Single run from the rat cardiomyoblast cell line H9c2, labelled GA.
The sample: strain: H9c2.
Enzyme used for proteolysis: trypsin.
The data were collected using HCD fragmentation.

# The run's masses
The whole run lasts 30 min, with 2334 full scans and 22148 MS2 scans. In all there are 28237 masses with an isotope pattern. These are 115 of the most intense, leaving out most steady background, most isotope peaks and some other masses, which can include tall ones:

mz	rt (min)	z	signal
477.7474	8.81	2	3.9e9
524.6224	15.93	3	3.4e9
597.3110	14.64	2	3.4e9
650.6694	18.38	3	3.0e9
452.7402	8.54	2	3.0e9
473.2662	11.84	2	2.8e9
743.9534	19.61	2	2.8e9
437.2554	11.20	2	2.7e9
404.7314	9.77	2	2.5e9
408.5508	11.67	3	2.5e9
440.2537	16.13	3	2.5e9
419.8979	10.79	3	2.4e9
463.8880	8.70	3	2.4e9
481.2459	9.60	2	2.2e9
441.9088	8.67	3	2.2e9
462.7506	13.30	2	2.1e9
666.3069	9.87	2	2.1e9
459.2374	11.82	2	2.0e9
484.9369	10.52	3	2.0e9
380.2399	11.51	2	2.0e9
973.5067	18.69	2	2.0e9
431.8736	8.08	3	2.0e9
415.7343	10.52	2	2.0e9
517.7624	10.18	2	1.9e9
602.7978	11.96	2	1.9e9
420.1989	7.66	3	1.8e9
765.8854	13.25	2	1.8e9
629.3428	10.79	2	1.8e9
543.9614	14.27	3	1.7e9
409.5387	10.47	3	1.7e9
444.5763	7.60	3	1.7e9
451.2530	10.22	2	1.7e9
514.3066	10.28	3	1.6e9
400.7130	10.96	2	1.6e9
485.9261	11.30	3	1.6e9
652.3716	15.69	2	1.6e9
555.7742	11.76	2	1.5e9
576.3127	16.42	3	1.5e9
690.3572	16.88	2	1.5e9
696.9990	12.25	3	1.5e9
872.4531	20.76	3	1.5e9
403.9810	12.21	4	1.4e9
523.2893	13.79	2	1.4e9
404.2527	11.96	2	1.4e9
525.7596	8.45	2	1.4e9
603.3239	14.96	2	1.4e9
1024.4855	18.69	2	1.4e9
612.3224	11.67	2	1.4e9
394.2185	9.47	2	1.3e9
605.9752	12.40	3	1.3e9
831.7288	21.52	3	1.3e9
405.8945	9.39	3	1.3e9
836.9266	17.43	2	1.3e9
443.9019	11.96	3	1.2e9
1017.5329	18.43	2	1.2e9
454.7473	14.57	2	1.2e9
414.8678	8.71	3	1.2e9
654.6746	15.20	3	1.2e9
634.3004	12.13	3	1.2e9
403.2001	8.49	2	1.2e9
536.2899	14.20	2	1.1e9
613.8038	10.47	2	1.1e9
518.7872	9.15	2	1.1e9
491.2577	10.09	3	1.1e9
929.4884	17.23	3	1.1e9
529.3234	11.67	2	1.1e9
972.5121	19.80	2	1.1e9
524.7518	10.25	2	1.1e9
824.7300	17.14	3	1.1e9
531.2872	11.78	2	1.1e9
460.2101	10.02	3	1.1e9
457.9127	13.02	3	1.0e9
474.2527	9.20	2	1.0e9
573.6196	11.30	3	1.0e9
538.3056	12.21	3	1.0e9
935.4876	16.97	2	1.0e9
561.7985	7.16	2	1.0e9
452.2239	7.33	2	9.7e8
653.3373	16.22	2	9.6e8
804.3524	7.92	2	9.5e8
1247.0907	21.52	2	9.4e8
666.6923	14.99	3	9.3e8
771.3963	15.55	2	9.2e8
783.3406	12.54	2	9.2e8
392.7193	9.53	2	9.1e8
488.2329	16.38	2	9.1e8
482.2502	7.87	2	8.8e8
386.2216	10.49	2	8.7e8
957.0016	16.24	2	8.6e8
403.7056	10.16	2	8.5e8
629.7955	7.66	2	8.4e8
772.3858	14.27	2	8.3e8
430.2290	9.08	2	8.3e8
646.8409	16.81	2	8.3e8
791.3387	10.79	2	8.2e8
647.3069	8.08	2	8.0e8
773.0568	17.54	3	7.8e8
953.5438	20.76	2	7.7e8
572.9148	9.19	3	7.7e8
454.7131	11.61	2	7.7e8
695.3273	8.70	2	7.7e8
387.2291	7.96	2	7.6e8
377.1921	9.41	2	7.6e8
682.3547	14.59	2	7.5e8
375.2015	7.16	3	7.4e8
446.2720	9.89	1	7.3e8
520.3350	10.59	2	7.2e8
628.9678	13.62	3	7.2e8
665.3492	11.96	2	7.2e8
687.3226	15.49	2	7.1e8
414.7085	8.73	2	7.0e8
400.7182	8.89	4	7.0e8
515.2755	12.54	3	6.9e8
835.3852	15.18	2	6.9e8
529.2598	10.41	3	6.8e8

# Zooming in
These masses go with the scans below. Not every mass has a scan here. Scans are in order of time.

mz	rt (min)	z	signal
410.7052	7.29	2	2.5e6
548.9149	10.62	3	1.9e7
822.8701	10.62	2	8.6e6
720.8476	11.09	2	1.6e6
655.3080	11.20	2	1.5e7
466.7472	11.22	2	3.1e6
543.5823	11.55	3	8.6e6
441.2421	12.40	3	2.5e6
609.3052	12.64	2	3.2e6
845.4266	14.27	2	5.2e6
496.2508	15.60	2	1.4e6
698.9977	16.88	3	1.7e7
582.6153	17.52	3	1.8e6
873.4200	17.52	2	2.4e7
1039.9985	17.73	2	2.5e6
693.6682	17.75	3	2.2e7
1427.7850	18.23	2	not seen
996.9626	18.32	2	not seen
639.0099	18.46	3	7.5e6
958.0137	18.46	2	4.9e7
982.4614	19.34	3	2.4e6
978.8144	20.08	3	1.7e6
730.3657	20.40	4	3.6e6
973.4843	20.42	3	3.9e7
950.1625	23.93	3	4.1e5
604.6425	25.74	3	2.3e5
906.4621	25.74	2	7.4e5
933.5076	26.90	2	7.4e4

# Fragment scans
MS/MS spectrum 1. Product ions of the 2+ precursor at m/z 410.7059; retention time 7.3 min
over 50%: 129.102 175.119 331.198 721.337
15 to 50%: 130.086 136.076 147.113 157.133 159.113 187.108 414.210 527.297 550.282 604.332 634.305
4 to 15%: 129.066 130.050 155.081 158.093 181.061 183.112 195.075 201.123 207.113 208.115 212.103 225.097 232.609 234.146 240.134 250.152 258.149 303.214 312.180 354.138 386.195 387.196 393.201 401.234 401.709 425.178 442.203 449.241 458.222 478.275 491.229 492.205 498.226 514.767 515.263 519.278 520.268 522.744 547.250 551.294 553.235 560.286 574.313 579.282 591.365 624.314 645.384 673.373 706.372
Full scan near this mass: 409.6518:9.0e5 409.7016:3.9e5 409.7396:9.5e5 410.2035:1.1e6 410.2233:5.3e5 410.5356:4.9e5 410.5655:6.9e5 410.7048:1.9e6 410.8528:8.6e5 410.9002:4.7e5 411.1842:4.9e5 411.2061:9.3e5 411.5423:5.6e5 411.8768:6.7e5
Assignment: VSDSTPSK
Reliability: very strong, 99%
Alternatives: none found
Annotated peaks:
y1-H2O: 129.102
y7: 721.337
y3: 331.198
y1: 147.113
y6: 634.305
y1-NH3: 130.086
a2: 159.113
b2: 187.108
y5: 519.278
y2: 234.146
y4-NH3 2+: 208.115

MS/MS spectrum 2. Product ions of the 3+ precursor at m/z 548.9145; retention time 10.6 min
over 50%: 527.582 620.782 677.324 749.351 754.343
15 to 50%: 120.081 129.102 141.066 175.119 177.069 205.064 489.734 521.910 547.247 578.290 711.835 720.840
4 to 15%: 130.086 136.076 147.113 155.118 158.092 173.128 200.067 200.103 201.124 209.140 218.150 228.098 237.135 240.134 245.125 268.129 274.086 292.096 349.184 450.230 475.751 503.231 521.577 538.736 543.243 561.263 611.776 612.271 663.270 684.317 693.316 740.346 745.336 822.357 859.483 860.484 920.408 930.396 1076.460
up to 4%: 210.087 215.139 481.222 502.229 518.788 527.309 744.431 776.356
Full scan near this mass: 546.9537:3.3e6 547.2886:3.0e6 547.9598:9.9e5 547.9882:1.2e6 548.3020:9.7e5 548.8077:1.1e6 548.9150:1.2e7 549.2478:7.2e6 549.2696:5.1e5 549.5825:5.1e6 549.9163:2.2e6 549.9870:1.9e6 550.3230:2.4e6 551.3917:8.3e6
Assignment: M(ox)GSIFDREDQTSSR
Reliability: very strong, 99%
Alternatives: none found
Annotated peaks:
y10 2+: 620.782
y11 2+: 677.324
y13 2+: 749.351
precursor-CH4SO 3+: 527.582
b2: 205.064
y12 2+: 720.840
y8 2+: 489.734
y5: 578.290
b2-CH4SO: 141.066
y9 2+: 547.247
F immonium: 120.081
y1: 175.119
a2: 177.069
y12-H2O 2+: 711.835
y4: 450.230
y10-NH3 2+: 612.271
y3: 349.184
int(SI-CO): 173.128
y13-H2O 2+: 740.346
b3-CH4SO: 228.098
b3: 292.096
int(SI): 201.124
b3-H2O: 274.086
y6: 693.316
y10-H2O 2+: 611.776
y7: 822.357
y1-NH3: 158.092
precursor-NH3 3+: 543.243
y5-NH3: 561.263
y9-NH3 2+: 538.736
y2-NH3: 245.125
y9-NH3: 1076.460
y8-NH3 2+: 481.222

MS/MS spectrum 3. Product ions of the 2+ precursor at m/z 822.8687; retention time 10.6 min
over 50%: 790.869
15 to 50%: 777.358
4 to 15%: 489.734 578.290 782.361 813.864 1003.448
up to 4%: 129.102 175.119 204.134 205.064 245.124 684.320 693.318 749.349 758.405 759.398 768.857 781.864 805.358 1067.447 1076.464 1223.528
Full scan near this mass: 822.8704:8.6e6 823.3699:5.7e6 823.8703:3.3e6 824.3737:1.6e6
Same neutral mass as scan 2, at another charge and at about the same time. The peaks in common include that scan's b2, y1, y5, y6, y8 2+ and y13 2+.
Assignment: M(ox)GSIFDREDQTSSR
Reliability: strong, 90%
Alternatives: none found
Annotated peaks:
precursor-CH4SO 2+: 790.869
y8 2+: 489.734
y5: 578.290
b9-CH4SO: 1003.448
precursor-H2O 2+: 813.864
y1: 175.119
b9: 1067.447
y10-NH3: 1223.528
y13 2+: 749.349
b2: 205.064
y9-NH3: 1076.464
y6: 693.318
y2-NH3: 245.124

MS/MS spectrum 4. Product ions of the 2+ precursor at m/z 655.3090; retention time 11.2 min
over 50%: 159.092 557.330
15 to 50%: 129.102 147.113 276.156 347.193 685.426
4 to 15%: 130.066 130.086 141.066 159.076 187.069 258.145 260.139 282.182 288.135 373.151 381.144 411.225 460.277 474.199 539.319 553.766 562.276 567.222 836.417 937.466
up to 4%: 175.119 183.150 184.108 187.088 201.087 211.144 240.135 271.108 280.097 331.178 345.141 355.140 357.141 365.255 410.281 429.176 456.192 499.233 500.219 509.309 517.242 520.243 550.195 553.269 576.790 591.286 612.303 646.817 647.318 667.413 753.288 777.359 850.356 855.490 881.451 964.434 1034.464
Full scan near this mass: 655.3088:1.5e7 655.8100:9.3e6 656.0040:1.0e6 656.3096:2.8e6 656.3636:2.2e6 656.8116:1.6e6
Assignment: not identified

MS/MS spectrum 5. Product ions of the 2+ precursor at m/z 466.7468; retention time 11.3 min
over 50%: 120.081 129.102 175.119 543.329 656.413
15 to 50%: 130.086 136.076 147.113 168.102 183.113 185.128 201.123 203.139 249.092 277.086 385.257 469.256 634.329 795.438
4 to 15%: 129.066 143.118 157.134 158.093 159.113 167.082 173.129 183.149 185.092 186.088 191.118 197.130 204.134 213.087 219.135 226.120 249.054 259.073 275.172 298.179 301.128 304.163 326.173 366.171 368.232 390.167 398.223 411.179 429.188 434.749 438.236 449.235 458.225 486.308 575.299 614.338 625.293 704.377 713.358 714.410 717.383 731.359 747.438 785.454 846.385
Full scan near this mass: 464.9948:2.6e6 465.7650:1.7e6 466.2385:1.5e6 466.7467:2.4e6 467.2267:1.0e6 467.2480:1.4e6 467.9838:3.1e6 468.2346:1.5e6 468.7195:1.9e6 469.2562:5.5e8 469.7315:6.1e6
Assignment: M(ox)ELGTPLR
Reliability: very strong, 99%
Alternatives: none found
Annotated peaks:
y5: 543.329
y1: 175.119
y6: 656.413
b2: 277.086
a2: 249.092
y3: 385.257
y7: 785.454
precursor-CH4SO 2+: 434.749
y1-NH3: 158.093
b3: 390.167
b2-CH4SO: 213.087
y3-NH3: 368.232
b3-CH4SO: 326.173
b2-H2O: 259.073
b4-H2O: 429.188
y4: 486.308

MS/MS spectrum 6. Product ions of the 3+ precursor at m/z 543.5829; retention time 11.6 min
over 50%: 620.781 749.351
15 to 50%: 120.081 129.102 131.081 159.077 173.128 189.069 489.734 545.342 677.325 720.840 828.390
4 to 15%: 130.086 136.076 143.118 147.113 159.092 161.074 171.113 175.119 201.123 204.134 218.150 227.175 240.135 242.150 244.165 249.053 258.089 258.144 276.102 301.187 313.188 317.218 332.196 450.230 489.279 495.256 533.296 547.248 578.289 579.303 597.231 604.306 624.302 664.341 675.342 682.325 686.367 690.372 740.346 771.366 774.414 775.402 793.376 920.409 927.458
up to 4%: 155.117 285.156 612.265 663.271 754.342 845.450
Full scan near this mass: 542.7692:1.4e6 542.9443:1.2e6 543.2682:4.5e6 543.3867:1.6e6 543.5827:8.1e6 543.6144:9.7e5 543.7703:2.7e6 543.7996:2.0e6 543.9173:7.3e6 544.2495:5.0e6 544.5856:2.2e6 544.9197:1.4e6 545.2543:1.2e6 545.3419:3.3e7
Compared with scan 2, this peptide measures about 15.99 Da lighter. The peaks in common include that scan's y4, y5, y8 2+, y9 2+, y10 2+, y11 2+, y12 2+ and y13 2+. Shifted by that mass: that scan's b2 to 189.069, b3 to 276.102.
Assignment: MGSIFDREDQTSSR
Reliability: very strong, 99%
Alternatives: none found
Annotated peaks:
y13 2+: 749.351
y10 2+: 620.781
y12 2+: 720.840
y8 2+: 489.734
y11 2+: 677.325
int(SI-CO): 173.128
b2: 189.069
F immonium: 120.081
y13-H2O 2+: 740.346
y1: 175.119
y5: 578.289
b3: 276.102
y9 2+: 547.248
a2: 161.074
b3-H2O: 258.089
int(SI): 201.123
int(GSI): 258.144
y4: 450.230
int(GSI-H2O): 240.135
y10-NH3 2+: 612.265

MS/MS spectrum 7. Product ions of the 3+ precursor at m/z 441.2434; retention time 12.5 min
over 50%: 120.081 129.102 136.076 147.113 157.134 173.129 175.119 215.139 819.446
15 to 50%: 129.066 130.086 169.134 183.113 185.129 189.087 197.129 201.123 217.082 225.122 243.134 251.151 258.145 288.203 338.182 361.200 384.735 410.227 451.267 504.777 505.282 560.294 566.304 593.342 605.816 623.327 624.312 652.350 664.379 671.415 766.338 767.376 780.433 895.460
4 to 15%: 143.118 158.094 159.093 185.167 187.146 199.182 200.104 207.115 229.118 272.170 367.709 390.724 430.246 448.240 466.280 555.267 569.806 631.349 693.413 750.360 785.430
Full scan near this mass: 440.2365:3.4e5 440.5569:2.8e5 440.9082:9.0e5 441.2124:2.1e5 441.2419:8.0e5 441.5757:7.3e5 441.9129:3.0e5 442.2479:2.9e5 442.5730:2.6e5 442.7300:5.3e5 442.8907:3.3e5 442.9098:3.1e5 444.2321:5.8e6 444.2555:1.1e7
Assignment: LAEIDM(ox)PYLLK
Reliability: very strong, 99%
Alternatives: none found
Annotated peaks:
a2: 157.134
y1-H2O: 129.102
y1: 147.113
Y immonium: 136.076
y1-NH3: 130.086
y7: 895.460
b2: 185.129
y6: 780.433
y8 2+ M+1: 505.282
y9-H2O 2+: 560.294
y8 2+: 504.777
y6 2+: 390.724
y3 2+: 187.146

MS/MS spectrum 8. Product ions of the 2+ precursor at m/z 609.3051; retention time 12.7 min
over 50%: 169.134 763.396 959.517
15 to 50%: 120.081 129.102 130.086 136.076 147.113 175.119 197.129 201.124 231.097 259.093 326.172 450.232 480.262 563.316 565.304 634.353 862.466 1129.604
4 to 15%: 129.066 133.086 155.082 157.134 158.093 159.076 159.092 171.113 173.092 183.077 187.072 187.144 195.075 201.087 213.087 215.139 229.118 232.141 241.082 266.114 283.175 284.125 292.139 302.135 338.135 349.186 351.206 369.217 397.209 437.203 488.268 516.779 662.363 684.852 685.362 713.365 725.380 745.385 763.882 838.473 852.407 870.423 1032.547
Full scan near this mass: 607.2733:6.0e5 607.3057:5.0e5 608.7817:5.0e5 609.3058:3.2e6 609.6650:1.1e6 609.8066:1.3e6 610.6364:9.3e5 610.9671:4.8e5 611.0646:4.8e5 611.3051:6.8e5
Assignment: EEPVEALTSSR
Reliability: very strong, 99%
Alternatives: none found
Annotated peaks:
y7: 763.396
int(PV-CO): 169.134
y9: 959.517
y6: 634.353
y9 2+: 480.262
int(PV): 197.129
y8: 862.466
a2: 231.097
y5: 563.316
y1: 175.119
y4: 450.232
int(EPV): 326.172
b2: 259.093
int(VE-CO): 201.124
int(LT-CO): 187.144
int(PVEA): 397.209
int(EA-CO): 173.092
b2-H2O: 241.082
int(EA): 201.087
y3: 349.186
y7-H2O: 745.385
int(LT): 215.139
b3-H2O: 338.135
y1-NH3: 158.093
int(VE): 229.118
b4-H2O: 437.203
int(EA-H2O): 183.077

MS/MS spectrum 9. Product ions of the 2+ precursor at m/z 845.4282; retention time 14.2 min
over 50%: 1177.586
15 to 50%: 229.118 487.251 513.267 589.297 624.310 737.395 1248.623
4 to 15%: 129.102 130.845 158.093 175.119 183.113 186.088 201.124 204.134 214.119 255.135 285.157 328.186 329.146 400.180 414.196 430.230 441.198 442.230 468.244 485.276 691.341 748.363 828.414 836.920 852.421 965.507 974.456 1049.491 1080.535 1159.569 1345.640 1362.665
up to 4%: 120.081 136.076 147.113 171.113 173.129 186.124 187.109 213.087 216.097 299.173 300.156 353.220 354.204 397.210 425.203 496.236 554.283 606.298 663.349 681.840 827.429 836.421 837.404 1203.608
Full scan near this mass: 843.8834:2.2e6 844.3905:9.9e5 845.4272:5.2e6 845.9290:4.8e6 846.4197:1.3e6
Assignment: LDVNAPDIDIHGPEGK
Reliability: very strong, 99%
Alternatives: none found
Annotated peaks:
y11: 1177.586
y5: 487.251
b2: 229.118
y6: 624.310
y12: 1248.623
y11 2+: 589.297
b5: 513.267
y7: 737.395
int(VN): 214.119
y13: 1362.665
b4: 442.230
y8: 852.421
int(DVNA): 400.180
int(PDIDIH): 691.341
y9: 965.507
int(DVN): 329.146
y10: 1080.535
b3: 328.186
y11-H2O: 1159.569
a2: 201.124
int(NA): 186.088
int(VNA): 285.157
y2: 204.134
y4: 430.230
y1-H2O: 129.102
int(PDID): 441.198
int(NA-CO): 158.093
y13-NH3: 1345.640
a5: 485.276
precursor-NH3 2+: 836.920
b5-NH3: 496.236
b4-NH3: 425.203
y1: 147.113
y2-NH3: 187.109
int(APDI): 397.210
b11: 1203.608
int(PD): 213.087
precursor-H2O 2+: 836.421
y13 2+: 681.840
y6-H2O: 606.298
int(PDIDI): 554.283
y2-H2O: 186.124

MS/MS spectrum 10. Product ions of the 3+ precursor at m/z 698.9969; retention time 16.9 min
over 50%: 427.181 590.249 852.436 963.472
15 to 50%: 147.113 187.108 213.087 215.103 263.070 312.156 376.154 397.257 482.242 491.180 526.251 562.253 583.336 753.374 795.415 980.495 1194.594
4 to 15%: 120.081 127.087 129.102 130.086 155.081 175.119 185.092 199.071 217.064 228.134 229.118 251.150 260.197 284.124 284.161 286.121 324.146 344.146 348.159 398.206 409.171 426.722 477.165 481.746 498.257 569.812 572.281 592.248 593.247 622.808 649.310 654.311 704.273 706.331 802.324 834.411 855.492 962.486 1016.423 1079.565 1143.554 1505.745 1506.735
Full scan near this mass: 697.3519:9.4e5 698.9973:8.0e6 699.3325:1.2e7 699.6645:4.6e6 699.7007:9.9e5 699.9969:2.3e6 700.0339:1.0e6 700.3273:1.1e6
Assignment: M(ox)DIDVPDVDVQGPDWHLK
Reliability: very strong, 99%
Alternatives: none found
Annotated peaks:
y7: 852.436
b4-CH4SO: 427.181
y8-NH3: 963.472
b5: 590.249
b2: 263.070
b4: 491.180
int(PD): 213.087
b3: 376.154
b5-CH4SO: 526.251
b3-CH4SO: 312.156
y6: 795.415
y13 2+: 753.374
int(DV-CO): 187.108
y4: 583.336
y3: 397.257
a5: 562.253
y10: 1194.594
int(DV): 215.103
y1: 147.113
y8: 980.495
y8-NH3 2+: 482.242
y9: 1079.565
b7: 802.324
y8-H2O: 962.486
y2: 260.197
b9: 1016.423
b2-CH4SO: 199.071
int(HL): 251.150
y13 M+1: 1506.735
int(DI): 229.118
y13: 1505.745
y1-H2O: 129.102
int(GP): 155.081
y1-NH3: 130.086
int(WH): 324.146
int(DID): 344.146
int(PDVDVQ): 654.311
int(VQ): 228.134
y7 2+: 426.722
a3: 348.159
int(GP-CO): 127.087
y8-H2O 2+: 481.746
int(PD-CO): 185.092
int(PDWHL): 649.310

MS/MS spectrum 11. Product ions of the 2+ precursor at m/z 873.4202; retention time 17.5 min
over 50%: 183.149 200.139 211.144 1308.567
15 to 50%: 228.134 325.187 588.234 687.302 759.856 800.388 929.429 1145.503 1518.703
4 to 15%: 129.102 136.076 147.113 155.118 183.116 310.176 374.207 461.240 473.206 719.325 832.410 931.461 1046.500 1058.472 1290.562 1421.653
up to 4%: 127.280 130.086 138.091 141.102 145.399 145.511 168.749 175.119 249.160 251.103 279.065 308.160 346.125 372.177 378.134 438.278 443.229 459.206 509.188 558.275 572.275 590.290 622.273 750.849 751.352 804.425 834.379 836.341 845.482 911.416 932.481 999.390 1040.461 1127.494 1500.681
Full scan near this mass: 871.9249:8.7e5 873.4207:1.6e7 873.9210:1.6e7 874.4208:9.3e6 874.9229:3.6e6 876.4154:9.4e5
Assignment: NLPIYSEEIVDM(diox)YK
Reliability: strong, 90%
Alternatives: none found
Annotated peaks:
a2: 200.139
int(LP-CO): 183.149
y10: 1308.567
int(LP): 211.144
y9: 1145.503
y12: 1518.703
y4: 588.234
y5: 687.302
y12 2+: 759.856
b2: 228.134
b3: 325.187
y7: 929.429
y6: 800.388
y11: 1421.653
y8: 1058.472
y3: 473.206
int(PIY): 374.207
int(PIYSEE): 719.325
Y immonium: 136.076
y2: 310.176
y1: 147.113
int(PIYS): 461.240
y10-H2O: 1290.562
y1-H2O: 129.102
int(YSEE): 509.188
int(SEE): 346.125
y1-NH3: 130.086
int(VDM(diox)): 378.134
int(SEEI): 459.206
y12-H2O 2+ M+1: 751.352
int(DM(diox)): 279.065
b3-NH3: 308.160
y7-H2O: 911.416
y12-H2O: 1500.681
int(YS): 251.103
y8-H2O: 1040.461
y12-H2O 2+: 750.849
y9-H2O: 1127.494
int(EEI): 372.177

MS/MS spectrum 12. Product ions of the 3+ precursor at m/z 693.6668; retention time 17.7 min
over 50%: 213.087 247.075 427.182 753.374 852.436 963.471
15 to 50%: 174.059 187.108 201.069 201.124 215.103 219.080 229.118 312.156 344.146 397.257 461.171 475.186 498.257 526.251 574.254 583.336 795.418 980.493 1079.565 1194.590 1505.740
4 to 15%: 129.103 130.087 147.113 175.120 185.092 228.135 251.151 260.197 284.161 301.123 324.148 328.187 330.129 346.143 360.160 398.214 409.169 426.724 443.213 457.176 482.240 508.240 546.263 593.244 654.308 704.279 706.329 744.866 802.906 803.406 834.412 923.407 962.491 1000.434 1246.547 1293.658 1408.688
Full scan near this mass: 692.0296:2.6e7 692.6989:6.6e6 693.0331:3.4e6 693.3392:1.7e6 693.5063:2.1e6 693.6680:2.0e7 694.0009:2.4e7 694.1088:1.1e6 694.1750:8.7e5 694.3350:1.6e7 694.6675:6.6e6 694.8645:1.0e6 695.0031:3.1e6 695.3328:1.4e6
Compared with scan 10, this peptide measures about 15.99 Da lighter. Recurring here: that scan's y6, y7, y7 2+, y8, y9, y10, y13 and y13 2+. Shifted by that mass: that scan's b2 to 247.075, b3 to 360.160, b4 to 475.186, b5 to 574.254, b9 to 1000.434.
Assignment: MDIDVPDVDVQGPDWHLK
Reliability: very strong, 99%
Alternatives: none found
Annotated peaks:
y7: 852.436
int(DVPD): 427.182
b2: 247.075
int(PD): 213.087
y13 2+: 753.374
y8-NH3: 963.471
int(DID): 344.146
b4: 475.186
y10: 1194.590
y4: 583.336
int(DVP): 312.156
a2: 219.080
int(PDVDV): 526.251
y6: 795.418
y13: 1505.740
int(DV-CO): 187.108
int(DI): 229.118
y9: 1079.565
y3: 397.257
y8: 980.493
b5: 574.254
int(DI-CO): 201.124
int(DV): 215.103
y2: 260.197
int(PDVDVQ): 654.308
y8-H2O: 962.491
y12: 1408.688
y1: 147.113
int(DIDV): 443.213
b3: 360.160
y11: 1293.658
a5: 546.263
y1-H2O: 129.103
y13-NH3 2+: 744.866
int(PD-CO): 185.092
y8-NH3 2+: 482.240
y14 2+ M+1: 803.406
int(WH): 324.148
int(VQ): 228.135
y1-NH3: 130.087
y6 2+: 398.214
int(DVD): 330.129
b4-H2O: 457.176
int(HL): 251.151
y7 2+: 426.724
int(IDV): 328.187
y14 2+: 802.906
b9: 1000.434

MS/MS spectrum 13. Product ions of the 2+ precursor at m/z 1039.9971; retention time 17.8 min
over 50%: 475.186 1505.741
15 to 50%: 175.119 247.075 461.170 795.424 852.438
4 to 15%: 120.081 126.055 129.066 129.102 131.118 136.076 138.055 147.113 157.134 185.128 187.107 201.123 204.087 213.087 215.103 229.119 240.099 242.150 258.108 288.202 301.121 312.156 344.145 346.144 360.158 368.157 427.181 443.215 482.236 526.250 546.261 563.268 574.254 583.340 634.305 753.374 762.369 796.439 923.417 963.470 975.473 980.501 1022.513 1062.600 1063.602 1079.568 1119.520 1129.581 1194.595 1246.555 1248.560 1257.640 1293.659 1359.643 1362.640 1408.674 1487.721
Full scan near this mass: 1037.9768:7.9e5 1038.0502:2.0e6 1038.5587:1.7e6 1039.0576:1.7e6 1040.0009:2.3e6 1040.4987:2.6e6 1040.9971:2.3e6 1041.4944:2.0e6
Same neutral mass as scan 12, at another charge and at about the same time. Shared peaks include that scan's y7, y8, y9, y10, y11, y12, y13 and y13 2+.
Assignment: MDIDVPDVDVQGPDWHLK
Reliability: very strong, 99%
Alternatives: none found
Annotated peaks:
y13: 1505.741
b4: 475.186
b2: 247.075
y7: 852.438
y6: 795.424
int(DID): 344.145
y13 2+: 753.374
y9: 1079.568
y1-H2O: 129.102
y10: 1194.595
int(DVPD): 427.181
a5: 546.261
int(DI): 229.119
y4: 583.340
y11: 1293.659
int(DV): 215.103
int(PD): 213.087
b3: 360.158
y8-NH3: 963.470
int(DI-CO): 201.123
y8: 980.501
int(DIDV): 443.215
b5: 574.254
y1: 147.113
int(DV-CO): 187.107
y13-H2O: 1487.721
int(PDVDV): 526.250
y12: 1408.674
int(DVP): 312.156

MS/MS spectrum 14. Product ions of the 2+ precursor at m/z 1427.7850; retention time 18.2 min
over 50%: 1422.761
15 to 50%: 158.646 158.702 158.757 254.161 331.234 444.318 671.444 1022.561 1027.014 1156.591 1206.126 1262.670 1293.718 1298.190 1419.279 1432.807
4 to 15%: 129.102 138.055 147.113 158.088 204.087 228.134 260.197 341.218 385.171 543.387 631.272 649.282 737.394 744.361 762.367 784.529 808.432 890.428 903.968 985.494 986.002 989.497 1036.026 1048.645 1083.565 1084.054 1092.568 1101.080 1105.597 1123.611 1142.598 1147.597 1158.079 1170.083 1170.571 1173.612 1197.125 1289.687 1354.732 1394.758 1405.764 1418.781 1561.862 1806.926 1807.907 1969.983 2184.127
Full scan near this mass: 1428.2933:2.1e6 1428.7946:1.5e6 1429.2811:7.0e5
Assignment: PRPGVTEATITGLEPGTEYTIQVIALK
Reliability: very strong, 99%
Alternatives: none found
Annotated peaks:
b14: 1422.761
b22 2+: 1156.591
b23 2+: 1206.126
y13: 1432.807
y3: 331.234
y4: 444.318
b2: 254.161
precursor-NH3 2+: 1419.279
b13: 1293.718
b20-H2O 2+: 1027.014
b10: 1022.561
y6: 671.444
b24 2+: 1262.670
b25 2+: 1298.190
y5: 543.387
b20 2+: 1036.026
b21-H2O 2+: 1083.565
b21-NH3 2+: 1084.054
b21 2+: 1092.568
precursor-H2O 2+: 1418.781
b18: 1806.926
y1: 147.113
y2: 260.197
b21: 2184.127
b7: 737.394
b19 2+ M+1: 986.002
b26 2+: 1354.732
b11: 1123.611
b18 2+: 903.968
b22-H2O 2+: 1147.597
b23-H2O 2+: 1197.125
y9: 1048.645
y1-H2O: 129.102
a14: 1394.758
int(EPGT): 385.171
b19: 1969.983
y7: 784.529
b19 2+: 985.494
int(IQV): 341.218
b8: 808.432
b11-H2O: 1105.597
int(PGTEYT): 649.282
int(QV): 228.134

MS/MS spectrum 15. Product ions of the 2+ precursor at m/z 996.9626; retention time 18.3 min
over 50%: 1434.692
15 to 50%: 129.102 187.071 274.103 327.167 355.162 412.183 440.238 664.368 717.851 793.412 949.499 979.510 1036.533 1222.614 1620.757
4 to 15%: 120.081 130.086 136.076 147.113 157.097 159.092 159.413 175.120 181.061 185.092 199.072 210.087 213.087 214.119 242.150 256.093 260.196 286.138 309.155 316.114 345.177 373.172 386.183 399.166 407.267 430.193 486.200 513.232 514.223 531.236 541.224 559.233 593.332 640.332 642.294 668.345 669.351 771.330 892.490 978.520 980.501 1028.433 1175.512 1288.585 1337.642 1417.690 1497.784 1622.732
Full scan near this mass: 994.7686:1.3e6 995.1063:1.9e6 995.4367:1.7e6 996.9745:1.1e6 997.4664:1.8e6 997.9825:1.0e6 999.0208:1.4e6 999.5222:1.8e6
Assignment: ESGVGEPDWSGVEAGEFLK
Reliability: very strong, 99%
Alternatives: none found
Annotated peaks:
y13: 1434.692
y10: 1036.533
y1-H2O: 129.102
y9: 949.499
y11: 1222.614
y15: 1620.757
y7: 793.412
b3: 274.103
y6: 664.368
int(GE): 187.071
b5-H2O: 412.183
y13 2+: 717.851
b4-H2O: 355.162
y1: 147.113
int(PD): 213.087
a4: 345.177
y5: 593.332
F immonium: 120.081
b6-H2O: 541.224
W immonium: 159.092
y12: 1337.642
b5: 430.193
b3-H2O: 256.093
b6: 559.233
int(PDW): 399.166
y1-NH3: 130.086
y3: 407.267
b4: 373.172
y2: 260.196
int(PDWS): 486.200
int(PDWSGV): 642.294
int(GV): 157.097
int(VGE): 286.138
int(GVG): 214.119
b2-H2O: 199.072
y8: 892.490
int(PD-CO): 185.092

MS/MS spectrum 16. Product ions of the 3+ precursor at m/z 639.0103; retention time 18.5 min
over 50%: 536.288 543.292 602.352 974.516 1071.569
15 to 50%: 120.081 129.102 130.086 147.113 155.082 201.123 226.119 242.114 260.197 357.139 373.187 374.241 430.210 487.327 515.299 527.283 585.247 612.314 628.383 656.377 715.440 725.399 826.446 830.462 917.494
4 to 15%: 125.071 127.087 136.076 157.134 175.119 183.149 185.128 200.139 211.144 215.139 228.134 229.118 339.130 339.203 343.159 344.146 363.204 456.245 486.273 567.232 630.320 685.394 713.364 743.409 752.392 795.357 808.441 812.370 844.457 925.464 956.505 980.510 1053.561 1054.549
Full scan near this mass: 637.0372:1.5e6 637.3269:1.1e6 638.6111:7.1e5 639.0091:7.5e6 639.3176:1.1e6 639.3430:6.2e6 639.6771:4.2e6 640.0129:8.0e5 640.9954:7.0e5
Assignment: LPQFGISTPGSDLDINIK
Reliability: very strong, 99%
Alternatives: none found
Annotated peaks:
y10 2+: 536.288
y9: 974.516
b5: 543.292
y10: 1071.569
y5: 602.352
int(PQ): 226.119
int(PG): 155.082
y10-H2O 2+: 527.283
y1: 147.113
y8: 917.494
y6: 715.440
b7-H2O: 725.399
b6: 656.377
y4: 487.327
y3: 374.241
int(PGSD): 357.139
y7: 830.462
y1-H2O: 129.102
int(PQFG): 430.210
int(PQF): 373.187
b8-H2O: 826.446
a5: 515.299
a6: 628.383
F immonium: 120.081
y2: 260.197
int(IS): 201.123
y1-NH3: 130.086
int(PGS): 242.114
int(DL): 229.118
int(PG-CO): 127.087
b8: 844.457
int(DIN): 343.159
int(IN): 228.134
b7: 743.409
b3: 339.203
a2: 183.149
y9-H2O: 956.505
b4: 486.273
b2: 211.144
int(LDIN): 456.245
int(IN-CO): 200.139
int(PQFGIS): 630.320
y10-NH3: 1054.549
y10-H2O: 1053.561
int(DLD): 344.146

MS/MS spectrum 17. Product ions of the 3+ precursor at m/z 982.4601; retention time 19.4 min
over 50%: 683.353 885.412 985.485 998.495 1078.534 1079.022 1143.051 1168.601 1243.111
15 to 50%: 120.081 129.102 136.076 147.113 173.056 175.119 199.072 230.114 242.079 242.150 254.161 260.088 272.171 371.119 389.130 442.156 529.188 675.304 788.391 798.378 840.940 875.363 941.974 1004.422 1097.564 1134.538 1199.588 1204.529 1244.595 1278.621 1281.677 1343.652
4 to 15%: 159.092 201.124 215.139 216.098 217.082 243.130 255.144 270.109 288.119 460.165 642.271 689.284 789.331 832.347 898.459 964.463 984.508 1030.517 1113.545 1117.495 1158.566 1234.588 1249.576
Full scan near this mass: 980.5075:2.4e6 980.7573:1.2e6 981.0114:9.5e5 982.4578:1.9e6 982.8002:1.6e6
Assignment: DGSEASLEWSSDRQDIAVISDTYFPR as its M+1 isotope
Reliability: very strong, 99%
Alternatives: none found
Annotated peaks:
y7: 885.412
y8: 998.495
y18 2+: 1078.534
y21 2+: 1243.111
y19 2+: 1143.051
y17 2+: 985.485
y5: 683.353
y10: 1168.601
y20 2+: 1199.588
y22 2+: 1278.621
y9: 1097.564
Y immonium: 136.076
F immonium: 120.081
y6: 798.378
y1: 175.119
y2: 272.171
b3: 260.088
b5-H2O: 442.156
b4-H2O: 371.119
b3-H2O: 242.079
y2-H2O: 254.161
y11: 1281.677
y16 2+: 941.974
y14 2+: 840.940
b6-H2O: 529.188
int(SE-H2O): 199.072
y19-NH3 2+: 1134.538
b2: 173.056
b4: 389.130
b7-H2O: 642.271
b5: 460.165
y2-NH3: 255.144
int(SL): 201.124
b8: 789.331
W immonium: 159.092
b15 2+: 832.347
int(SEA): 288.119
y15 2+: 898.459
y21-NH3 2+: 1234.588
int(SE): 217.082
int(SEA-H2O): 270.109

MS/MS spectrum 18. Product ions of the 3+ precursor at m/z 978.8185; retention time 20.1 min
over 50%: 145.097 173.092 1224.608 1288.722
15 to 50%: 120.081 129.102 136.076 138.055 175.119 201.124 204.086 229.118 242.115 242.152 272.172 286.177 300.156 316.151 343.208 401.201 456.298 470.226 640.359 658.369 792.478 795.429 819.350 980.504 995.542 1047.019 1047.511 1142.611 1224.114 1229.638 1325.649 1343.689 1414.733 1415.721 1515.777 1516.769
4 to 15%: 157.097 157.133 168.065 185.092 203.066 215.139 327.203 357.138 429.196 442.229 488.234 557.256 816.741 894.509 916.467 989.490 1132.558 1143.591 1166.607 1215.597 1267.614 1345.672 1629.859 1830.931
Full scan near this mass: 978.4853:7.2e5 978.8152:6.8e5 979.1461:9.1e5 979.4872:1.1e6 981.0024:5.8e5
Assignment: TALDSPSGIDFSDITANSFTVHW(ox)IAPR
Reliability: strong, 90%
Alternatives: none found
Annotated peaks:
b2: 173.092
a2: 145.097
y22 2+ M+1: 1224.608
y6: 795.429
y13 M+1: 1516.769
y5: 658.369
y3: 343.208
F immonium: 120.081
y13: 1515.777
int(LD): 229.118
y11: 1343.689
y2: 272.172
b5-H2O: 470.226
y1: 175.119
y12: 1414.733
int(LDS): 316.151
y8: 995.542
y22 2+: 1224.114
y10: 1229.638
int(ALD): 300.156
y17-H2O 2+: 980.504
int(TV): 201.124
b3: 286.177
y9: 1142.611
y18 2+: 1047.019
b4: 401.201
y4: 456.298
int(PSG): 242.115
int(SP): 185.092
b5: 488.234
y22-NH3 2+: 1215.597
int(DS): 203.066
int(SP-CO): 157.097
y16: 1830.931
y17 2+: 989.490
y7: 894.509
int(IT): 215.139
y23 2+: 1267.614

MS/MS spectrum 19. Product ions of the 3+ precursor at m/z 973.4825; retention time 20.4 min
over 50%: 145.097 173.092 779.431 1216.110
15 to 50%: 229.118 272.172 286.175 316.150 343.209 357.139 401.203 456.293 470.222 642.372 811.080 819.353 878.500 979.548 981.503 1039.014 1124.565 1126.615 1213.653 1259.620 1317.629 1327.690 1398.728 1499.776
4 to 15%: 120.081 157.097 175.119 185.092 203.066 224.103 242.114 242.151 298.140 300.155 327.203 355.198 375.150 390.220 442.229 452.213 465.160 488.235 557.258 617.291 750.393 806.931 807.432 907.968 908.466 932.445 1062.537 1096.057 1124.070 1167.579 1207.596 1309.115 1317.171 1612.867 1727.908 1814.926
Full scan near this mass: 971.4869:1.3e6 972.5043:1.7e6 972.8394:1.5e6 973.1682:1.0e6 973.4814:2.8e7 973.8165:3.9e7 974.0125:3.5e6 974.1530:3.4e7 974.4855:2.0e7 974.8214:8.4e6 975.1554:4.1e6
Against scan 18, this peptide measures about 16.01 Da lighter. Recurring here: scan 18's b2, b3, b4, b5, y1, y2, y3 and y4. Moved by the same mass: that scan's y5 to 642.372, y6 to 779.431, y7 to 878.500, y8 to 979.548, y9 to 1126.615.
Assignment: TALDSPSGIDFSDITANSFTVHWIAPR
Reliability: very strong, 99%
Alternatives: none found
Annotated peaks:
b2: 173.092
a2: 145.097
y6: 779.431
y22 2+: 1216.110
y13: 1499.776
y3: 343.209
y5: 642.372
y11: 1327.690
y2: 272.172
b5-H2O: 470.222
y12: 1398.728
y8: 979.548
y10: 1213.653
y4: 456.293
y18 2+: 1039.014
int(LDS): 316.150
y7: 878.500
y9: 1126.615
b4: 401.203
b3: 286.175
int(LD): 229.118
y20 2+ M+1: 1124.565
y17 2+: 981.503
y23 2+: 1259.620
y16 2+ M+1: 908.466
int(PSG): 242.114
b5: 488.235
y16: 1814.926
int(PSGI): 355.198
y14: 1612.867
y21 2+: 1167.579
y22-NH3 2+: 1207.596
int(SP): 185.092
y13 2+: 750.393
int(DS): 203.066
y16 2+: 907.968
y20 2+: 1124.070
int(ALD): 300.155
F immonium: 120.081
y6 2+: 390.220
y1: 175.119
int(DFSD): 465.160
int(SP-CO): 157.097
y14 2+ M+1: 807.432
int(PSGIDF): 617.291
int(PSG-H2O): 224.103
int(LDS-H2O): 298.140
y14 2+: 806.931

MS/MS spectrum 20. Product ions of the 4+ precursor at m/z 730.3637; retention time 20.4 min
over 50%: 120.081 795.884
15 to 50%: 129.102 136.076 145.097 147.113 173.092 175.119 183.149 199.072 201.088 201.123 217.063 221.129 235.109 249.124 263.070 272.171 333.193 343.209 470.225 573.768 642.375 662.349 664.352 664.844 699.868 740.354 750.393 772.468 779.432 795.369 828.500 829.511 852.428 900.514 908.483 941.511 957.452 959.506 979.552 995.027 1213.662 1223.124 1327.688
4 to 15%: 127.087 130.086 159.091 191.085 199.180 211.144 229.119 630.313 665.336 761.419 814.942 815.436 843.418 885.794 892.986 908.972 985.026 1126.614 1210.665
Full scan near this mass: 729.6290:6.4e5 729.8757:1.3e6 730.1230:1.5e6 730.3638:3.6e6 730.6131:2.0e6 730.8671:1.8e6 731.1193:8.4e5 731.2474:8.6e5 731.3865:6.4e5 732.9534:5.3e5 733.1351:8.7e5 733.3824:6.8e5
The same neutral mass as scan 19, in a different charge state and at about the same time. Recurring here: that scan's y3, y5, y6, y8, y9, y10, y11 and y13 2+.
Assignment: TALDSPSGIDFSDITANSFTVHWIAPR
Reliability: strong, 95%
Alternatives: none found
Annotated peaks:
F immonium: 120.081
y13 2+: 750.393
b2: 173.092
y6: 779.432
y11 2+: 664.352
a2: 145.097
y12 2+: 699.868
b5-H2O: 470.225
y10: 1213.662
y3: 343.209
y5: 642.375
y8: 979.552
y2: 272.171
b10: 957.452
y1: 175.119
y11: 1327.688
W immonium: 159.091
y9: 1126.614

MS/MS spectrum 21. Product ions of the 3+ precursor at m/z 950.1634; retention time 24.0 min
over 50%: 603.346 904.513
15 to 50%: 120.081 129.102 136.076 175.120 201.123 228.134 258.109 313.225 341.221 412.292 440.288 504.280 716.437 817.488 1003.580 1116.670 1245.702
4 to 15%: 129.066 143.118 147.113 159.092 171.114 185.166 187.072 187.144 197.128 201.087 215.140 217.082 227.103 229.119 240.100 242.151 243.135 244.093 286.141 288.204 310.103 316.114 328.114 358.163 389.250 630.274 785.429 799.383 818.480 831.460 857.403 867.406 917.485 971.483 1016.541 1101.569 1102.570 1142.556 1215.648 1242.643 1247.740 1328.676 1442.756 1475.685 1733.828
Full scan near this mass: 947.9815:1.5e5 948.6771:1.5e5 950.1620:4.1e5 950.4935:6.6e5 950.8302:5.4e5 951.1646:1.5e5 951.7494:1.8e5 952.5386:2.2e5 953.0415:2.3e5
Assignment: GLGLVYDLGSEQDQQELVSTLVDTLR
Reliability: very strong, 99%
Alternatives: none found
Annotated peaks:
y8: 904.513
b6: 603.346
y9: 1003.580
y1: 175.120
Y immonium: 136.076
y7: 817.488
y4: 504.280
y10: 1116.670
b3: 228.134
int(DL-CO): 201.123
b4: 341.221
y6: 716.437
b5: 440.288
a5: 412.292
y11: 1245.702
a4: 313.225
int(EQ): 258.109
y3: 389.250
int(EL): 243.135
int(DL): 229.119
b2: 171.114
y2: 288.204
b8: 831.460
int(EQ-H2O): 240.100
int(TL): 215.140
int(TL-H2O): 197.128
a2: 143.118
int(TL-CO): 187.144
b14: 1475.685
int(QD): 244.093
int(SE): 217.082
int(DLG): 286.141

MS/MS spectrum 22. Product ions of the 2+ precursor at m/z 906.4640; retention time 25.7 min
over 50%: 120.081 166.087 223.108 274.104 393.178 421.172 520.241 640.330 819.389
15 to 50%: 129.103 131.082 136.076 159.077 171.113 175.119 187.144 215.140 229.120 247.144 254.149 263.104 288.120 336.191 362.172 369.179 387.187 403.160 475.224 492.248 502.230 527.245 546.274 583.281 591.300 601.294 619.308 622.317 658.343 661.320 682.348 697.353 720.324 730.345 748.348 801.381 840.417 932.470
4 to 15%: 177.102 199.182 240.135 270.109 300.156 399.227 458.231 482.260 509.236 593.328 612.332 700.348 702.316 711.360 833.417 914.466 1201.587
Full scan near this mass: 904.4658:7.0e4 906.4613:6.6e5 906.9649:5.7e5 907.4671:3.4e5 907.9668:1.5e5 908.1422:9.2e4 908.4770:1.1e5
Assignment: SADFVVEAIGTEVGTLGF
Reliability: strong, 90%
Alternatives: none found
Annotated peaks:
b5: 520.241
b3: 274.104
F immonium: 120.081
b4: 421.172
b8: 819.389
y1: 166.087
a4: 393.178
y2: 223.108
a5: 492.248
b5-H2O: 502.230
b2: 159.077
b6: 619.308
b7: 748.348
b6-H2O: 601.294
y3: 336.191
b4-H2O: 403.160
b8-H2O: 801.381
int(DFV): 362.172
int(GTEV): 387.187
int(FV): 247.144
b9: 932.470
a2: 131.082
int(TL): 215.140
b7-H2O: 730.345
int(VE): 229.120
int(GTE): 288.120
int(TL-CO): 187.144
int(DF): 263.104
int(IG): 171.113
int(VEA): 300.156
int(VVEA): 399.227
b9-H2O: 914.466
int(GTE-H2O): 270.109
y6: 593.328

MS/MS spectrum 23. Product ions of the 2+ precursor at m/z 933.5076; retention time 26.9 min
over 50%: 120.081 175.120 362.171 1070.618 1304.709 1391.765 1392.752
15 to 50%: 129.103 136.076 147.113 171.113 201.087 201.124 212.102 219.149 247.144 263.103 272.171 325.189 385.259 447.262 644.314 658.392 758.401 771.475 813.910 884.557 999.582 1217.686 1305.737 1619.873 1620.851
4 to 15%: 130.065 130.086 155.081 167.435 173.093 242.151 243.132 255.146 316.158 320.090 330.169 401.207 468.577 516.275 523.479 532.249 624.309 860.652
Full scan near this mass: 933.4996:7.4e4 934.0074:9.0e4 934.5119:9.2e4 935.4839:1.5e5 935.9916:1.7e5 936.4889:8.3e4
Assignment: VFDISSFADLLSSVLPR
Reliability: very strong, 99%
Alternatives: none found
Annotated peaks:
b3: 362.171
y13: 1391.765
F immonium: 120.081
y10: 1070.618
y12: 1304.709
y1: 175.120
y11: 1217.686
y6: 658.392
a2: 219.149
int(IS): 201.124
y2: 272.171
y9: 999.582
y7: 771.475
b2: 247.144
y8: 884.557
y15: 1619.873
y3: 385.259
int(FD): 263.103
y2-NH3: 255.146

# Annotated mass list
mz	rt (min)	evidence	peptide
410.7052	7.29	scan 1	VSDSTPSK
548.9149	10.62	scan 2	M(ox)GSIFDREDQTSSR
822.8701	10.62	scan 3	M(ox)GSIFDREDQTSSR
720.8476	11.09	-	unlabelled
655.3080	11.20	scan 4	unlabelled
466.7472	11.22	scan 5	M(ox)ELGTPLR
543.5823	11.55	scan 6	MGSIFDREDQTSSR
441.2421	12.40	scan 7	LAEIDM(ox)PYLLK
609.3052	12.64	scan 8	EEPVEALTSSR
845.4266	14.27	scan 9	LDVNAPDIDIHGPEGK
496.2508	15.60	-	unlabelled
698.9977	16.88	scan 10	M(ox)DIDVPDVDVQGPDWHLK
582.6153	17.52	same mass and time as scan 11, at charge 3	NLPIYSEEIVDM(diox)YK
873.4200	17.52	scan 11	NLPIYSEEIVDM(diox)YK
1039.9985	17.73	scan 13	MDIDVPDVDVQGPDWHLK
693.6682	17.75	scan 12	MDIDVPDVDVQGPDWHLK
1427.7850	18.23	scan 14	PRPGVTEATITGLEPGTEYTIQVIALK
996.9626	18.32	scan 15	ESGVGEPDWSGVEAGEFLK
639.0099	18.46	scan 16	LPQFGISTPGSDLDINIK
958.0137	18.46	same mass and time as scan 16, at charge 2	LPQFGISTPGSDLDINIK
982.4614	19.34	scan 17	DGSEASLEWSSDRQDIAVISDTYFPR as its M+1 isotope
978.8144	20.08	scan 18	TALDSPSGIDFSDITANSFTVHW(ox)IAPR
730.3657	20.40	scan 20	TALDSPSGIDFSDITANSFTVHWIAPR
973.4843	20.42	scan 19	TALDSPSGIDFSDITANSFTVHWIAPR
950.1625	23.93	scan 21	GLGLVYDLGSEQDQQELVSTLVDTLR
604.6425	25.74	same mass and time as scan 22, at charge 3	SADFVVEAIGTEVGTLGF
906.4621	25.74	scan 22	SADFVVEAIGTEVGTLGF
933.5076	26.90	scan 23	VFDISSFADLLSSVLPR